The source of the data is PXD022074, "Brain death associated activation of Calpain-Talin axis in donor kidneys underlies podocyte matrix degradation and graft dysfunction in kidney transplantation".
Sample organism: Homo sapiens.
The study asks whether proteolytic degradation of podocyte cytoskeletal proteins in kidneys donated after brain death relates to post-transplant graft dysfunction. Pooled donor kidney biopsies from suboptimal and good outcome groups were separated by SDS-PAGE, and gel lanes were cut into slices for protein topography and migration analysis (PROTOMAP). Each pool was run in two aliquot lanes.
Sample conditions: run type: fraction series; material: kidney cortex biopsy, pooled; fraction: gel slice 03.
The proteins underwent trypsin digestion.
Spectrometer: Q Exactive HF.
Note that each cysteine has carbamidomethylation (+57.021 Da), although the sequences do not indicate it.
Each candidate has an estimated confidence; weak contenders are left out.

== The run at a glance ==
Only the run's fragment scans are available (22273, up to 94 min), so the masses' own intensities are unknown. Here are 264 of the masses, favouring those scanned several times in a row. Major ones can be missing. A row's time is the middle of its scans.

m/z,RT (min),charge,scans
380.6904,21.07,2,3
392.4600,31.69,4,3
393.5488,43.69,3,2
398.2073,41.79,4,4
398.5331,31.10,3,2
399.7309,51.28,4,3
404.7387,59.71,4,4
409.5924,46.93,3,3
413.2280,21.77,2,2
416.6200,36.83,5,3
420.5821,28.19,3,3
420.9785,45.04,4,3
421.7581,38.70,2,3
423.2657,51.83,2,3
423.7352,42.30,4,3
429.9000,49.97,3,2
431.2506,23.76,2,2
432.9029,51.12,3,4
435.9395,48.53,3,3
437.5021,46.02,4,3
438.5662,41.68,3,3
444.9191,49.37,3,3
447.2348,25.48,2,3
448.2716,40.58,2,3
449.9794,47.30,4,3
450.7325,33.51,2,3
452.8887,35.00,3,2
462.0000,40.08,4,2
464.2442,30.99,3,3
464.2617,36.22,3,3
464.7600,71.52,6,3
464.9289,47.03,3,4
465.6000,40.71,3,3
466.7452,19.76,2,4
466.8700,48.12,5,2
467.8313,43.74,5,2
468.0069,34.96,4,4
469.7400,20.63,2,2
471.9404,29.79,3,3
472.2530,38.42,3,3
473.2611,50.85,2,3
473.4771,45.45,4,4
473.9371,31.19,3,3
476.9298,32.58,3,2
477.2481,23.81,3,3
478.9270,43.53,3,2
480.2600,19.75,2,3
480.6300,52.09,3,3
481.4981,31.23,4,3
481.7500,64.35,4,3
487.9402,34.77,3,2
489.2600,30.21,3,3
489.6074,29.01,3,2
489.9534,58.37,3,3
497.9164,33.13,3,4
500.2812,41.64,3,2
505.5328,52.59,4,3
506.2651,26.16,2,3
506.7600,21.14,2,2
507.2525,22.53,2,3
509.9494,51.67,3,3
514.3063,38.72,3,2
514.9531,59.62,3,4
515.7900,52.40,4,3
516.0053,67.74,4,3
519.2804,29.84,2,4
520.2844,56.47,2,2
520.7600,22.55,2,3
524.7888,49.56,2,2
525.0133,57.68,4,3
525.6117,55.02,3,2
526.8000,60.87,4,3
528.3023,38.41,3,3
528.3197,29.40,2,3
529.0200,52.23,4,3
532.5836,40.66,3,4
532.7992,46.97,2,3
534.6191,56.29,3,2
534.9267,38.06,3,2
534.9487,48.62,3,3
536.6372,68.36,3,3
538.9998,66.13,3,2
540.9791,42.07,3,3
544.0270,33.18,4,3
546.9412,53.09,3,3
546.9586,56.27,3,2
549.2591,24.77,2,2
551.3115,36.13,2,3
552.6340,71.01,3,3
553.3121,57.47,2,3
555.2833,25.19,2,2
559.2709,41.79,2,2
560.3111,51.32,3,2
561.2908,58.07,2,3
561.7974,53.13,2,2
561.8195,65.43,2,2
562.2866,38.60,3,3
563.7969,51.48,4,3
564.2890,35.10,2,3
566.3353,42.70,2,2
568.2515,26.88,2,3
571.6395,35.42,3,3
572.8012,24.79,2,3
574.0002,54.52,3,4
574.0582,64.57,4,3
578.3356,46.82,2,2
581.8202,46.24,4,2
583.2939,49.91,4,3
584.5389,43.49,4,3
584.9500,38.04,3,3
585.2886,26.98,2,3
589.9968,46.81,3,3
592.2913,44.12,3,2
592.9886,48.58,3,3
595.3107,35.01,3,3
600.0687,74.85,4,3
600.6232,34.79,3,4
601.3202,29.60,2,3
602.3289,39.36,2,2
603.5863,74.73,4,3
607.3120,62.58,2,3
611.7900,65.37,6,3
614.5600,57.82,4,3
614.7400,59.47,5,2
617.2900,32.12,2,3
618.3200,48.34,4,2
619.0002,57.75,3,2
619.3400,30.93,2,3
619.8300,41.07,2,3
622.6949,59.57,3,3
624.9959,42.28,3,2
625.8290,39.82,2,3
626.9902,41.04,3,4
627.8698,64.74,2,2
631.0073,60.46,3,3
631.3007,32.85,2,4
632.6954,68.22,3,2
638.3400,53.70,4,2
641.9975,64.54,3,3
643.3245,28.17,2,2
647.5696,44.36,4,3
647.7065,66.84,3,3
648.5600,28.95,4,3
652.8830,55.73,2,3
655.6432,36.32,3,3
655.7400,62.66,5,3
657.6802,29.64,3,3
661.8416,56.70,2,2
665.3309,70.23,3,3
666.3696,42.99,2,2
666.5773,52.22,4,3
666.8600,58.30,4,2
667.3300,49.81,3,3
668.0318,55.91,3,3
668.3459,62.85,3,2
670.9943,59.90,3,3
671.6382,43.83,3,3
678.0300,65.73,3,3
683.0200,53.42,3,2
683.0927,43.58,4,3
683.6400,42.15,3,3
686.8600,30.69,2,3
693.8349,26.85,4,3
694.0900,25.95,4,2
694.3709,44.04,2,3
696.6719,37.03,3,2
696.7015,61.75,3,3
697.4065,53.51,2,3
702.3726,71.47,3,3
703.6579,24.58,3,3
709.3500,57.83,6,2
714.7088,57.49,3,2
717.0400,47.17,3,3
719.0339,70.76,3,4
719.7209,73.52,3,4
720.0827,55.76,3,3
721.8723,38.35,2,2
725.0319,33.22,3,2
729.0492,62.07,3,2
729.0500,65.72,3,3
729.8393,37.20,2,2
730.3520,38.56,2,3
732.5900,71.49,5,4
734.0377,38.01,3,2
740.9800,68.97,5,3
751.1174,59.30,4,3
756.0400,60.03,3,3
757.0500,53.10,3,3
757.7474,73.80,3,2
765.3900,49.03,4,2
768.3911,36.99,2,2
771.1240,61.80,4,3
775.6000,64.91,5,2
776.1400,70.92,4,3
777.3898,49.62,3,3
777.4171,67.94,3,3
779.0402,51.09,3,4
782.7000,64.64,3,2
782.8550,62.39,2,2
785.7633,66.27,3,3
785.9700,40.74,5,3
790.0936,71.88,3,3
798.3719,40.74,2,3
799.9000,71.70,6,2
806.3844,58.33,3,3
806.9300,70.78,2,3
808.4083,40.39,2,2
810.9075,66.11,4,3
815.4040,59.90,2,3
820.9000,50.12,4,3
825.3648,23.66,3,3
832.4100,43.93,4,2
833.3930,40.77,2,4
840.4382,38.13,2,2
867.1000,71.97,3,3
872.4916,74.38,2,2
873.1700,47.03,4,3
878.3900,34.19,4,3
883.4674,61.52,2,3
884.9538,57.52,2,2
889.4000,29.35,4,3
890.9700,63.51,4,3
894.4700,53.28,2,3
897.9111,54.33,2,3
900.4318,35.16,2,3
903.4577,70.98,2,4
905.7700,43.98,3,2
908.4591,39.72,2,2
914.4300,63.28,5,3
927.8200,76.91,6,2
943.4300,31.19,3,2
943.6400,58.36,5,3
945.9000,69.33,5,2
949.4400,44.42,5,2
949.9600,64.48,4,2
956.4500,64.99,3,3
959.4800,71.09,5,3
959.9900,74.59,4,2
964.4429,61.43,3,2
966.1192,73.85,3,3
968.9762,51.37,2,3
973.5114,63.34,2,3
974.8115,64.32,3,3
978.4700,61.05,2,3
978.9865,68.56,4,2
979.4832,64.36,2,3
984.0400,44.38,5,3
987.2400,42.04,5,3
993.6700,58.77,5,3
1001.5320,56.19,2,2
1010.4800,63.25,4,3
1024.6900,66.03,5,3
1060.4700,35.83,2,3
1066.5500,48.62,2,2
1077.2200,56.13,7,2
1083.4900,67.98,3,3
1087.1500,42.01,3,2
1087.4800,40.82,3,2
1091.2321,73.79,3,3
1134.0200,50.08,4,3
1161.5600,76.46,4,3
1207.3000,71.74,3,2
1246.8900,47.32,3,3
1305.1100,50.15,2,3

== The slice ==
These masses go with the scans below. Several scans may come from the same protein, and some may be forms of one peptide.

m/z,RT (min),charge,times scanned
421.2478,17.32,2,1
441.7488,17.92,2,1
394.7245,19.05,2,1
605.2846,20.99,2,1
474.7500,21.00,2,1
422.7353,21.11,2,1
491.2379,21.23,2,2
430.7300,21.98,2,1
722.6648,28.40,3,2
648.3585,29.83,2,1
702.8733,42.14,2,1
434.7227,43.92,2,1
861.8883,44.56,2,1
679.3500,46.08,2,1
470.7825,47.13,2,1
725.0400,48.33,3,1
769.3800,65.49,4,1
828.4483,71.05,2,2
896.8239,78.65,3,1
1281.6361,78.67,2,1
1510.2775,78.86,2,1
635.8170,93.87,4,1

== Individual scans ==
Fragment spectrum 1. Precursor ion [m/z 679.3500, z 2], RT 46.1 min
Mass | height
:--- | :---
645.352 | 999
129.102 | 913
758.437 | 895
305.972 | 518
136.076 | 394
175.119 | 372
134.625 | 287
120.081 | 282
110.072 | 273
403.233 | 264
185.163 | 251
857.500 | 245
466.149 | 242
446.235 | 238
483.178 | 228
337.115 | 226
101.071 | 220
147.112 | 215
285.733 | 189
Annotated peaks: 175.119 -> y1, 403.233 -> y3, 645.352 -> y5, 758.437 -> y6, 857.500 -> y7, 483.178 -> b4-H2O, 101.071 -> imm(Q)
Sequences that fit:
1) ENQEVILEEVR	0.90
Protein: Sortilin-related receptor (SORL1, Q92673)

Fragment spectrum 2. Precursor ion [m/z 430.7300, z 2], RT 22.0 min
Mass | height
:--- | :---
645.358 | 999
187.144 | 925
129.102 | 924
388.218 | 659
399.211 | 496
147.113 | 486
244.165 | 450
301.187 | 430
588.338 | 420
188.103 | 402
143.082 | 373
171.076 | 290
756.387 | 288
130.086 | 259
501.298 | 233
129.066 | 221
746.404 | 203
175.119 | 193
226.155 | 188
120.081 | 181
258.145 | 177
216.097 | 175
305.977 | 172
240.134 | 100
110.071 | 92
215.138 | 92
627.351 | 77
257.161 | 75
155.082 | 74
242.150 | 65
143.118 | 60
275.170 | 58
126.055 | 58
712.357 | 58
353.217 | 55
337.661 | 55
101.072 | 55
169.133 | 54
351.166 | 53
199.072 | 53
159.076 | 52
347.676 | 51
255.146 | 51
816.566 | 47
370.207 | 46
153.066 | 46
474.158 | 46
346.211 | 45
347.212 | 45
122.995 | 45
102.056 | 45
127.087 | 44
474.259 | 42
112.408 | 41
Annotated peaks: 147.113 -> y1, 244.165 -> y2, 301.187 -> y3, 388.218 -> y4, 501.298 -> y5, 588.338 -> y6, 645.358 -> y7, 746.404 -> y8, 216.097 -> b2, 129.102 -> y1-H2O, 130.086 -> y1-NH3, 226.155 -> y2-H2O, 370.207 -> y4-H2O, 242.150 -> y5-H2O++, 627.351 -> y7-H2O, 199.072 -> b2-NH3, 188.103 -> a2, 127.087 -> internal-GP-CO, 155.082 -> internal-GP, 159.076 -> internal-TG, 240.134 -> internal-GSI-H2O, 258.145 -> internal-GSI
Sequences that fit:
1) NTGSISGPK	0.90
Protein: Solute carrier family 12 member 1 (SLC12A1, Q13621)

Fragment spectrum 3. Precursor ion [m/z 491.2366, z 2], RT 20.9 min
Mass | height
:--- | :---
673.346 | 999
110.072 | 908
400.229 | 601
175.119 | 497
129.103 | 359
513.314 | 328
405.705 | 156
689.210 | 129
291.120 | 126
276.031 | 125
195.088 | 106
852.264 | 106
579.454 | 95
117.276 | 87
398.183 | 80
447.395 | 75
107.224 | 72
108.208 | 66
Annotated peaks: 175.119 -> y1, 400.229 -> y3, 513.314 -> y4, 673.346 -> y5, 405.705 -> y6++, 291.120 -> b3-H2O, 195.088 -> internal-GH, 110.072 -> imm(H)
Sequences that fit:
1) NGHCIPQR	0.99
Protein: Sortilin-related receptor (SORL1, Q92673)

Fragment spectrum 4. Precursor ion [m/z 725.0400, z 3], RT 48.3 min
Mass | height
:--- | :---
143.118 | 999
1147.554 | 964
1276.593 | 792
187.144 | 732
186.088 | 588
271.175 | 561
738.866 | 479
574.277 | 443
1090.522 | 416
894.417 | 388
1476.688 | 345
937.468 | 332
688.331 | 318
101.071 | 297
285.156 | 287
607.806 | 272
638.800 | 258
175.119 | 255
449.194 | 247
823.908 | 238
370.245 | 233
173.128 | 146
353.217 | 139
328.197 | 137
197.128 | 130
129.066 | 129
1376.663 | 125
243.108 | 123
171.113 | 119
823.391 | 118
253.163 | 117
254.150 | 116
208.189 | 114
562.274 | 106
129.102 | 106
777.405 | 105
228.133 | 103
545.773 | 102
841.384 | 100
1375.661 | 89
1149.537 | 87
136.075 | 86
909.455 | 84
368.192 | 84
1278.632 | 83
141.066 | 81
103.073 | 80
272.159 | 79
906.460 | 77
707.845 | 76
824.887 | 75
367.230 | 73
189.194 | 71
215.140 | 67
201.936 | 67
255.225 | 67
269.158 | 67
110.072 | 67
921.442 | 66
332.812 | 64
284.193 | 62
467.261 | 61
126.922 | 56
Annotated peaks: 175.119 -> y1, 449.194 -> y3, 562.274 -> y4, 777.405 -> y6, 906.460 -> y7, 1090.522 -> y9, 545.773 -> y9++, 1147.554 -> y10, 574.277 -> y10++, 1276.593 -> y11, 638.800 -> y11++, 1375.661 -> y12, 688.331 -> y12++, 1476.688 -> y13, 738.866 -> y13++, 823.908 -> y15++, 937.468 -> y18++, 129.066 -> b2, 186.088 -> b3, 101.071 -> a2, 143.118 -> internal-GI-CO, 171.113 -> internal-GI, 187.144 -> internal-IT-CO, 197.128 -> internal-IT-H2O, 215.140 -> internal-IT, 228.133 -> internal-IN, 254.150 -> internal-GIT-H2O, 272.159 -> internal-GIT, 285.156 -> internal-GIGG, 1376.663 -> y12 13C
Sequences that fit:
1) GAGIGGLGITVEGPSESKINCR selected as M+1	0.90
Protein: Filamin-B (FLNB, O75369)

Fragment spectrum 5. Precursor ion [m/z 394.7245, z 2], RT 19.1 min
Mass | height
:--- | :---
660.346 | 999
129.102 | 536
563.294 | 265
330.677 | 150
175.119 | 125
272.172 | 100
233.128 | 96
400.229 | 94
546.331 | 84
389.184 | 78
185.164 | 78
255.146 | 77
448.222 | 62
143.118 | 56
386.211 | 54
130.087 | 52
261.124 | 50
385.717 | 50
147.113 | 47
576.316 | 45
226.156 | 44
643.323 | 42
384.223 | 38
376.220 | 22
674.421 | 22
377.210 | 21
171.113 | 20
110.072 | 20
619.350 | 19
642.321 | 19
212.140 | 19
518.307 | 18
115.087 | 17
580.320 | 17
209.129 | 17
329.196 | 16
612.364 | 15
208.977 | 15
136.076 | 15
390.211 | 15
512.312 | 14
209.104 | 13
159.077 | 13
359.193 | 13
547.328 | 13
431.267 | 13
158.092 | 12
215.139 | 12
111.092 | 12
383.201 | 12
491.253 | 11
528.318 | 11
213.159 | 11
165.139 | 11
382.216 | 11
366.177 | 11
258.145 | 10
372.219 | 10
Annotated peaks: 175.119 -> y1, 272.172 -> y2, 563.294 -> y5, 660.346 -> y6, 330.677 -> y6++, 226.156 -> b2, 158.092 -> y1-NH3, 255.146 -> y2-NH3, 643.323 -> y6-NH3, 209.129 -> b2-NH3, 385.717 -> precursor-H2O++, 386.211 -> precursor-NH3++, 389.184 -> internal-PGFS
Sequences that fit:
1) KPGFSPR	0.90
Protein: rRNA 2'-O-methyltransferase fibrillarin (FBL, P22087)

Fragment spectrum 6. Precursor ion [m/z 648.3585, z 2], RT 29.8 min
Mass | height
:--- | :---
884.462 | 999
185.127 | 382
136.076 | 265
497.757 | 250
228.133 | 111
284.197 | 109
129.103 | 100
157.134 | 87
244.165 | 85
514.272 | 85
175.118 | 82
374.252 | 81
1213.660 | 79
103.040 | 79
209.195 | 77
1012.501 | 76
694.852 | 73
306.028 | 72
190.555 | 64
Annotated peaks: -
Sequences that fit: no peptide assigned

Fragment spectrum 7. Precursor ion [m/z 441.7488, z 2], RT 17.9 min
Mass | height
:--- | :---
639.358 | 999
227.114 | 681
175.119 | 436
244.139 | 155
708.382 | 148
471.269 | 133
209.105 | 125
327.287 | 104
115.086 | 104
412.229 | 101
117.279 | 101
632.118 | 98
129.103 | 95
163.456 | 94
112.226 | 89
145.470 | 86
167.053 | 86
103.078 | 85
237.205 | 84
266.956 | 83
Annotated peaks: 175.119 -> y1, 471.269 -> y4, 639.358 -> y6, 244.139 -> b2, 412.229 -> b4, 708.382 -> b7, 227.114 -> b2-NH3
Sequences that fit:
1) SRPAPAQR	0.90
Protein: Kelch domain-containing protein 7A (KLHDC7A, Q5VTJ3)

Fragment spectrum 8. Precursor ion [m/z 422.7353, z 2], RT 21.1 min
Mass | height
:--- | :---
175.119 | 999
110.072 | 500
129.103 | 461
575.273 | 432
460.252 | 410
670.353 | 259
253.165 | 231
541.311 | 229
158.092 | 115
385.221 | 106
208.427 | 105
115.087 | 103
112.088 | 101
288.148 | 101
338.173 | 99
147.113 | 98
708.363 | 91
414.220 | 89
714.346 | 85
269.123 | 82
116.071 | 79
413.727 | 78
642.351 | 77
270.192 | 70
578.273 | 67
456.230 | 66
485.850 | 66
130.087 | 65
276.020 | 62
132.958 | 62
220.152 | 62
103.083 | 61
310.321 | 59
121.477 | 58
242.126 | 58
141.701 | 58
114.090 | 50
Annotated peaks: 175.119 -> y1, 460.252 -> y4, 575.273 -> y5, 288.148 -> y5++, 270.192 -> b2, 385.221 -> b3, 541.311 -> b5, 670.353 -> b6, 158.092 -> y1-NH3, 714.346 -> y6-NH3, 253.165 -> b2-NH3, 413.727 -> precursor-H2O++, 414.220 -> precursor-NH3++, 112.088 -> imm(R-NH3)
Sequences that fit:
1) LRDGVER	0.95
Protein: EMILIN-1 (EMILIN1, Q9Y6C2)

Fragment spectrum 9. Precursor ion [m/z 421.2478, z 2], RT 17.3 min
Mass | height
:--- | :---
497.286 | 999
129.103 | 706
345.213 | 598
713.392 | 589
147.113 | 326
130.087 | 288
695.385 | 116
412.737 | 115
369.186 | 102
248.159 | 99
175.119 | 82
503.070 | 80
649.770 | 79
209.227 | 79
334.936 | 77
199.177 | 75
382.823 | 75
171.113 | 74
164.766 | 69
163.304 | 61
Annotated peaks: 147.113 -> y1, 248.159 -> y2, 345.213 -> y3, 713.392 -> y6, 497.286 -> b4, 695.385 -> b6, 129.103 -> y1-H2O, 130.087 -> y1-NH3, 412.737 -> precursor-NH3++, 369.186 -> internal-PRD
Sequences that fit:
1) KPRDPTK	0.98
Protein: Fermitin family homolog 2 (FERMT2, Q96AC1)

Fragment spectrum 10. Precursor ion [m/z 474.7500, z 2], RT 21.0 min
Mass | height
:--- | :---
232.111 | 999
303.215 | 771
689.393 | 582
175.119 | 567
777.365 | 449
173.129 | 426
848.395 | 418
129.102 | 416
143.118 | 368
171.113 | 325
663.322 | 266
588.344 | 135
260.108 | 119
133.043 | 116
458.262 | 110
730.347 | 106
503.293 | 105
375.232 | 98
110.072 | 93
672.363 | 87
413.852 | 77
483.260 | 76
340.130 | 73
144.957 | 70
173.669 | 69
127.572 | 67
Annotated peaks: 175.119 -> y1, 303.215 -> y2, 588.344 -> y5, 689.393 -> y6, 260.108 -> b2, 672.363 -> y6-NH3, 133.043 -> a1, 232.111 -> a2, 143.118 -> internal-AV-CO, 171.113 -> internal-AV
Sequences that fit:
1) CVTAVDKR	0.98
Protein: Triple functional domain protein (TRIO, O75962)

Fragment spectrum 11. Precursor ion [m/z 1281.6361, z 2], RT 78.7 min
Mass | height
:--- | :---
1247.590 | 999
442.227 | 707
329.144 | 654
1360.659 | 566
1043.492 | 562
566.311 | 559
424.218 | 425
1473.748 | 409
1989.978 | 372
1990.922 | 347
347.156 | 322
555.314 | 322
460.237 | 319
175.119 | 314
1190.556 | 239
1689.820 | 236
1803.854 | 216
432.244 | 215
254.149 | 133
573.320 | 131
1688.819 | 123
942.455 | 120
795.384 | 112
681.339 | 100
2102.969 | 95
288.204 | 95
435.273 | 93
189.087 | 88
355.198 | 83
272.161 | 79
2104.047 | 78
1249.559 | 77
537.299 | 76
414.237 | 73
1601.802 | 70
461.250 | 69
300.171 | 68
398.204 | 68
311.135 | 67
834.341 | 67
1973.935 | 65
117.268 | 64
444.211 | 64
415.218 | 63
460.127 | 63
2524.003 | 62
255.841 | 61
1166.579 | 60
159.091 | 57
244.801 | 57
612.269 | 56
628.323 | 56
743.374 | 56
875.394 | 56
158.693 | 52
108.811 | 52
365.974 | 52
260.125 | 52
Annotated peaks: 175.119 -> y1, 288.204 -> y2, 435.273 -> y3, 566.311 -> y4, 681.339 -> y5, 795.384 -> y6, 942.455 -> y7, 1043.492 -> y8, 1190.556 -> y9, 1247.590 -> y10, 1360.659 -> y11, 1473.748 -> y12, 1601.802 -> y13, 1688.819 -> y14, 1803.854 -> y15, 1989.978 -> y16, 189.087 -> b2, 347.156 -> b4, 460.237 -> b5, 573.320 -> b6, 329.144 -> b4-H2O, 442.227 -> b5-H2O, 555.314 -> b6-H2O, 432.244 -> a5, 254.149 -> internal-GTI-H2O, 260.125 -> internal-TGT, 272.161 -> internal-GTI, 300.171 -> internal-IW, 444.211 -> internal-DSQL, 159.091 -> imm(W), 1689.820 -> y14 13C
Sequences that fit:
1) STGTIIWDSQLLGFTFNDMFIR	0.99
Protein: Maltase-glucoamylase (MGAM, O43451)

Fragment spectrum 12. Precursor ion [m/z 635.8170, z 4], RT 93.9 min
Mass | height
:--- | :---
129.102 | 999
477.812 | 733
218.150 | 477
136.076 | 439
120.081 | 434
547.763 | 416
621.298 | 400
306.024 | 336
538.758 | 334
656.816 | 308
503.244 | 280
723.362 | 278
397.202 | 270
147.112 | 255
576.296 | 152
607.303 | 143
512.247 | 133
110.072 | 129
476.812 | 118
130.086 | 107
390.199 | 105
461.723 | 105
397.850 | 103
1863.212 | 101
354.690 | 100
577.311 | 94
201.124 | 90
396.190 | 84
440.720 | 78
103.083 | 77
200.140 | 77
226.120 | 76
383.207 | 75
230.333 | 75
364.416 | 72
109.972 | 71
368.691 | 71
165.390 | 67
Annotated peaks: 147.112 -> y1, 218.150 -> y2, 390.199 -> y4, 576.296 -> y6, 723.362 -> y7, 368.691 -> b6++, 397.202 -> b7++, 461.723 -> b8++, 512.247 -> b9++, 547.763 -> b10++, 621.298 -> b11++, 656.816 -> b12++, 129.102 -> y1-H2O, 130.086 -> y1-NH3, 200.140 -> y2-H2O, 201.124 -> y2-NH3, 503.244 -> b9-H2O++, 538.758 -> b10-H2O++, 110.072 -> imm(H), 120.081 -> imm(F), 136.076 -> imm(Y)
Sequences that fit:
1) VDLRDHGETAFAVYDKFSVGDAK	0.99
Protein: Tenascin (TNC, P24821)

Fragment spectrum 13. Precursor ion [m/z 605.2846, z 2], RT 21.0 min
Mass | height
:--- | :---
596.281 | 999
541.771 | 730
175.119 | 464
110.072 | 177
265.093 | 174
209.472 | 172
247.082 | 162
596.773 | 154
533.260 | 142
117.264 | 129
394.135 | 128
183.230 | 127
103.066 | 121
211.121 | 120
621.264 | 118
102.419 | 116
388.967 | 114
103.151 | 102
Annotated peaks: -
Sequences that fit: none found

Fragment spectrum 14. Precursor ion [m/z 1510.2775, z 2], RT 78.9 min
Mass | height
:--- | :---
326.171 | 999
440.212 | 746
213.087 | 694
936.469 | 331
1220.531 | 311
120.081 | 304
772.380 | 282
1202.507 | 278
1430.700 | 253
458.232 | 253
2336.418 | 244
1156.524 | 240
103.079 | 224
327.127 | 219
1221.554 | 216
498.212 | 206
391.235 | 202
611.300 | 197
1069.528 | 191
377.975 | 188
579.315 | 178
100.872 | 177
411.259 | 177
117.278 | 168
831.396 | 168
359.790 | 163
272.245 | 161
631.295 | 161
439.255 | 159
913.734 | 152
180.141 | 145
Annotated peaks: 498.212 -> y5, 611.300 -> y6, 936.469 -> y9, 458.232 -> b4, 1220.531 -> b10, 1430.700 -> b12, 772.380 -> b13++, 327.127 -> b3-H2O, 440.212 -> b4-H2O, 326.171 -> internal-PDI, 411.259 -> internal-LSPI, 439.255 -> internal-PDII, 120.081 -> imm(F)
Sequences that fit:
1) ENTLMFM(+15.99)HLSPILLLSLNPDIITGFSS	0.65
2) ENTLM(+15.99)FMHLSPILLLSLNPDIITGFSS	0.25
Same sequence; the site is what is uncertain.
Protein: NADH-ubiquinone oxidoreductase chain 4 (MT-ND4, P03905)

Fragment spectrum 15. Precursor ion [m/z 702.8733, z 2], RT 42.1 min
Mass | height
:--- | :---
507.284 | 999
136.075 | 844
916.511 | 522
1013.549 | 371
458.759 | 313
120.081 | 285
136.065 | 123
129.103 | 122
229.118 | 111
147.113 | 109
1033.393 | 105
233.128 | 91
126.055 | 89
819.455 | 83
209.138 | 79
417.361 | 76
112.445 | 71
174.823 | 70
Annotated peaks: 147.113 -> y1, 819.455 -> y8, 916.511 -> y9, 458.759 -> y9++, 1013.549 -> y10, 507.284 -> y10++, 229.118 -> b2, 129.103 -> y1-H2O, 136.075 -> imm(Y)
Sequences that fit:
1) IDYPPSSVVQATK	0.90
Protein: Inter-alpha-trypsin inhibitor heavy chain H5 (ITIH5, Q86UX2)

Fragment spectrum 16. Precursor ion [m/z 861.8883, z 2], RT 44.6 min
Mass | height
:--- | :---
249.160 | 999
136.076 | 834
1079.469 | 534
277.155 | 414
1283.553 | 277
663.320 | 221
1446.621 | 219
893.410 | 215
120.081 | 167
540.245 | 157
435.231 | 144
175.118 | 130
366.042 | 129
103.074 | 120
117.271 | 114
Annotated peaks: 175.118 -> y1, 663.320 -> y5, 893.410 -> y7, 1079.469 -> y9, 540.245 -> y9++, 1283.553 -> y11, 1446.621 -> y12, 277.155 -> b2, 249.160 -> a2, 120.081 -> imm(F), 136.076 -> imm(Y)
Sequences that fit:
1) YLYGFGETEHTSYR	0.90
Protein: Maltase-glucoamylase (MGAM, O43451)

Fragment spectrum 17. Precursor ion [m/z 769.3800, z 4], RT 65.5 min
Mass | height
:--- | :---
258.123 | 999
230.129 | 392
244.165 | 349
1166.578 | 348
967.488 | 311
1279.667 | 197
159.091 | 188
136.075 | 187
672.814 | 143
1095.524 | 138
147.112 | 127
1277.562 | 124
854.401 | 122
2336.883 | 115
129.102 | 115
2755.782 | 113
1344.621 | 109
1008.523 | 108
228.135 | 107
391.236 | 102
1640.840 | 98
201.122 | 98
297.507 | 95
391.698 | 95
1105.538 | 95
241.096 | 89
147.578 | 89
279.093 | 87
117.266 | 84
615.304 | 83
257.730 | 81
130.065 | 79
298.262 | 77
Annotated peaks: 147.112 -> y1, 244.165 -> y2, 1008.523 -> y8, 279.093 -> b2, 1105.538 -> b9, 1277.562 -> b11, 129.102 -> y1-H2O, 136.075 -> imm(Y)
Sequences that fit:
1) YDVNREQSIGDIQVLN(+0.98)GYFVHYFAPK selected as M+1	0.50
Protein: Inter-alpha-trypsin inhibitor heavy chain H5 (ITIH5, Q86UX2), if the peptide is right

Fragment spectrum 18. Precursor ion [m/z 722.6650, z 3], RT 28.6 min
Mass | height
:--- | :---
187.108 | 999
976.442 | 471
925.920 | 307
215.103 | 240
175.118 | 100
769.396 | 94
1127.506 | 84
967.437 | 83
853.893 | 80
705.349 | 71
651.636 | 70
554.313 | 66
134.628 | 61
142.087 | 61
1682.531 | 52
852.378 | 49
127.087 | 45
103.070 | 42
Annotated peaks: 175.118 -> y1, 769.396 -> y6, 1127.506 -> y10, 853.893 -> y16++, 925.920 -> y18++, 976.442 -> y19++, 215.103 -> b2, 967.437 -> y19-H2O++, 187.108 -> a2
Sequences that fit:
1) DVTGSPRPGGDGEGDTNHIER	0.90
Protein: Inter-alpha-trypsin inhibitor heavy chain H5 (ITIH5, Q86UX2)

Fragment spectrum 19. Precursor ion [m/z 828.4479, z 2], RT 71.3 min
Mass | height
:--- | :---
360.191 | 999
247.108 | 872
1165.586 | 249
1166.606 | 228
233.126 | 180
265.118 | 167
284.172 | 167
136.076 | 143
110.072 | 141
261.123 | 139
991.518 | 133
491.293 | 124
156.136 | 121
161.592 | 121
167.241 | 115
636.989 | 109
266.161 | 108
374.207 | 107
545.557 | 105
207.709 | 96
Annotated peaks: 284.172 -> y2, 1165.586 -> y9, 265.118 -> b2, 491.293 -> b4, 266.161 -> y2-H2O, 247.108 -> b2-H2O, 360.191 -> b3-H2O, 233.126 -> internal-PY-CO, 261.123 -> internal-PY, 374.207 -> internal-LPY, 110.072 -> imm(H), 136.076 -> imm(Y)
Sequences that fit:
1) YTLLPYLYTLMHK	0.90
Protein: Maltase-glucoamylase (MGAM, O43451) (or a close relative)

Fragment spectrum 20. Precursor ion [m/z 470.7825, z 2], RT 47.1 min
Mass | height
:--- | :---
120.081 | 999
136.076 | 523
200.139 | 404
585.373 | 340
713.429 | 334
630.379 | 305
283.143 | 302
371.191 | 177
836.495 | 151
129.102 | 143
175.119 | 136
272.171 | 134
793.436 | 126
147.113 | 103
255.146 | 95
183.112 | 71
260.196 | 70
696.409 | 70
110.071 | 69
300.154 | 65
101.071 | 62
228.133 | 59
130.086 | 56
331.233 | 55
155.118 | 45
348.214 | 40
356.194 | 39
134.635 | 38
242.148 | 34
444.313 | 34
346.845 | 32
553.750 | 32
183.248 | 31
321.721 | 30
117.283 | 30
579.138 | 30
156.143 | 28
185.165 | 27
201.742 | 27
Annotated peaks: 175.119 -> y1, 272.171 -> y2, 585.373 -> y5, 713.429 -> y6, 228.133 -> b2, 356.194 -> b3, 255.146 -> y2-NH3, 696.409 -> y6-NH3, 348.214 -> y6-H2O++, 200.139 -> a2, 101.071 -> imm(Q)
Sequences that fit:
1) NLQLSLPR	0.95
Protein: Sortilin-related receptor (SORL1, Q92673)

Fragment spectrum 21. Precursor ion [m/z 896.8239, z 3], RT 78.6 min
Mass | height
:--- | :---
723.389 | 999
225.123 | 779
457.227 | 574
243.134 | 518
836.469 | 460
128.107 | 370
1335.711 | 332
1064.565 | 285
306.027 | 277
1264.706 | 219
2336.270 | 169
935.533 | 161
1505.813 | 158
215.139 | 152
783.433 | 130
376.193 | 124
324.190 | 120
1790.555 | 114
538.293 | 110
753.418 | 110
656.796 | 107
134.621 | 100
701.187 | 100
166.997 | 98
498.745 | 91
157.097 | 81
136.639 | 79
Annotated peaks: 376.193 -> y3, 723.389 -> y6, 836.469 -> y7, 935.533 -> y8, 1064.565 -> y9, 1264.706 -> y11, 753.418 -> y14++, 243.134 -> b2, 457.227 -> b4, 783.433 -> b7, 225.123 -> b2-H2O, 324.190 -> b3-H2O, 538.293 -> b5-H2O, 1335.711 -> b13-H2O, 128.107 -> a1, 215.139 -> a2
Sequences that fit:
1) (+42.01)-LSVDVNILESAGIASLEVLPLHNSR	0.40
Protein: Inter-alpha-trypsin inhibitor heavy chain H5 (ITIH5, Q86UX2), if the peptide is right

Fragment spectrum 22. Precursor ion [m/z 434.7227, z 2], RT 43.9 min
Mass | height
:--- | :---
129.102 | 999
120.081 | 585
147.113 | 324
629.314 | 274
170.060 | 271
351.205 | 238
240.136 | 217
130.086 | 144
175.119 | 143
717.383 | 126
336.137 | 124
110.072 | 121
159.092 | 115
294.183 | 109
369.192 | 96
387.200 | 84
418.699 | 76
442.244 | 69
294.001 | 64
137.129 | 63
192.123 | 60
Annotated peaks: 147.113 -> y1, 294.183 -> y2, 351.205 -> y3, 629.314 -> y5, 240.136 -> b2, 129.102 -> y1-H2O, 130.086 -> y1-NH3, 369.192 -> b3-H2O, 336.137 -> internal-FMG, 120.081 -> imm(F)
Sequences that fit:
1) (-17.03)-QKFMGFK	0.99
Protein: Maltase-glucoamylase (MGAM, O43451)

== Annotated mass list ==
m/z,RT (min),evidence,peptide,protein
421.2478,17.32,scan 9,KPRDPTK,FERMT2
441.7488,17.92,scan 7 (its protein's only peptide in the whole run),SRPAPAQR,KLHDC7A (rests on one peptide)
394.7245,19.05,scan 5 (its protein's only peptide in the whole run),KPGFSPR,FBL (rests on one peptide)
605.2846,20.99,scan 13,unknown,-
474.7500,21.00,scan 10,CVTAVDKR,TRIO
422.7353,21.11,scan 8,LRDGVER,EMILIN1
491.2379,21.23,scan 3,NGHCIPQR,SORL1
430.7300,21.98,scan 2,NTGSISGPK,SLC12A1
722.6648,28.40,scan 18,DVTGSPRPGGDGEGDTNHIER,ITIH5
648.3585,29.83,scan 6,unknown,-
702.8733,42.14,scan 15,IDYPPSSVVQATK,ITIH5
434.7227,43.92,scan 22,(-17.03)-QKFMGFK,MGAM
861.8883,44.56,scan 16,YLYGFGETEHTSYR,MGAM
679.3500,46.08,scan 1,ENQEVILEEVR,SORL1
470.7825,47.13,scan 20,NLQLSLPR,SORL1
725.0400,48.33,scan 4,GAGIGGLGITVEGPSESKINCR selected as M+1,FLNB
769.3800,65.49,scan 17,YDVNREQSIGDIQVLN(+0.98)GYFVHYFAPK selected as M+1 (uncertain),"ITIH5, if the peptide is right"
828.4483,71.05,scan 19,YTLLPYLYTLMHK,MGAM (or a close relative)
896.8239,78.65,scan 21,(+42.01)-LSVDVNILESAGIASLEVLPLHNSR (only a guess),"ITIH5, if the peptide is right"
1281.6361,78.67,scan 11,STGTIIWDSQLLGFTFNDMFIR,MGAM
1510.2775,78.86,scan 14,ENTLMFM(+15.99)HLSPILLLSLNPDIITGFSS (site uncertain),MT-ND4
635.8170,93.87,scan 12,VDLRDHGETAFAVYDKFSVGDAK,TNC

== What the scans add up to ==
- Scans 1, 3 and 20: 3 peptides of Sortilin-related receptor (SORL1, Q92673). These scans cover residues 288-298, 1208-1215 and 1656-1663 of its 2214 residues.
- Scans 11, 16, 19 and 22: 4 peptides of Maltase-glucoamylase (MGAM, O43451). These scans cover residues 1996-2017, 2026-2039, 2509-2521 and 2627-2633 of its 2753 residues. 1 of the peptides could also come from a close relative.
- Scans 15 and 18: 2 peptides of Inter-alpha-trypsin inhibitor heavy chain H5 (ITIH5, Q86UX2). These scans cover residues 488-500 and 555-575 of its 942 residues. Scans 17 and 21 may belong here too.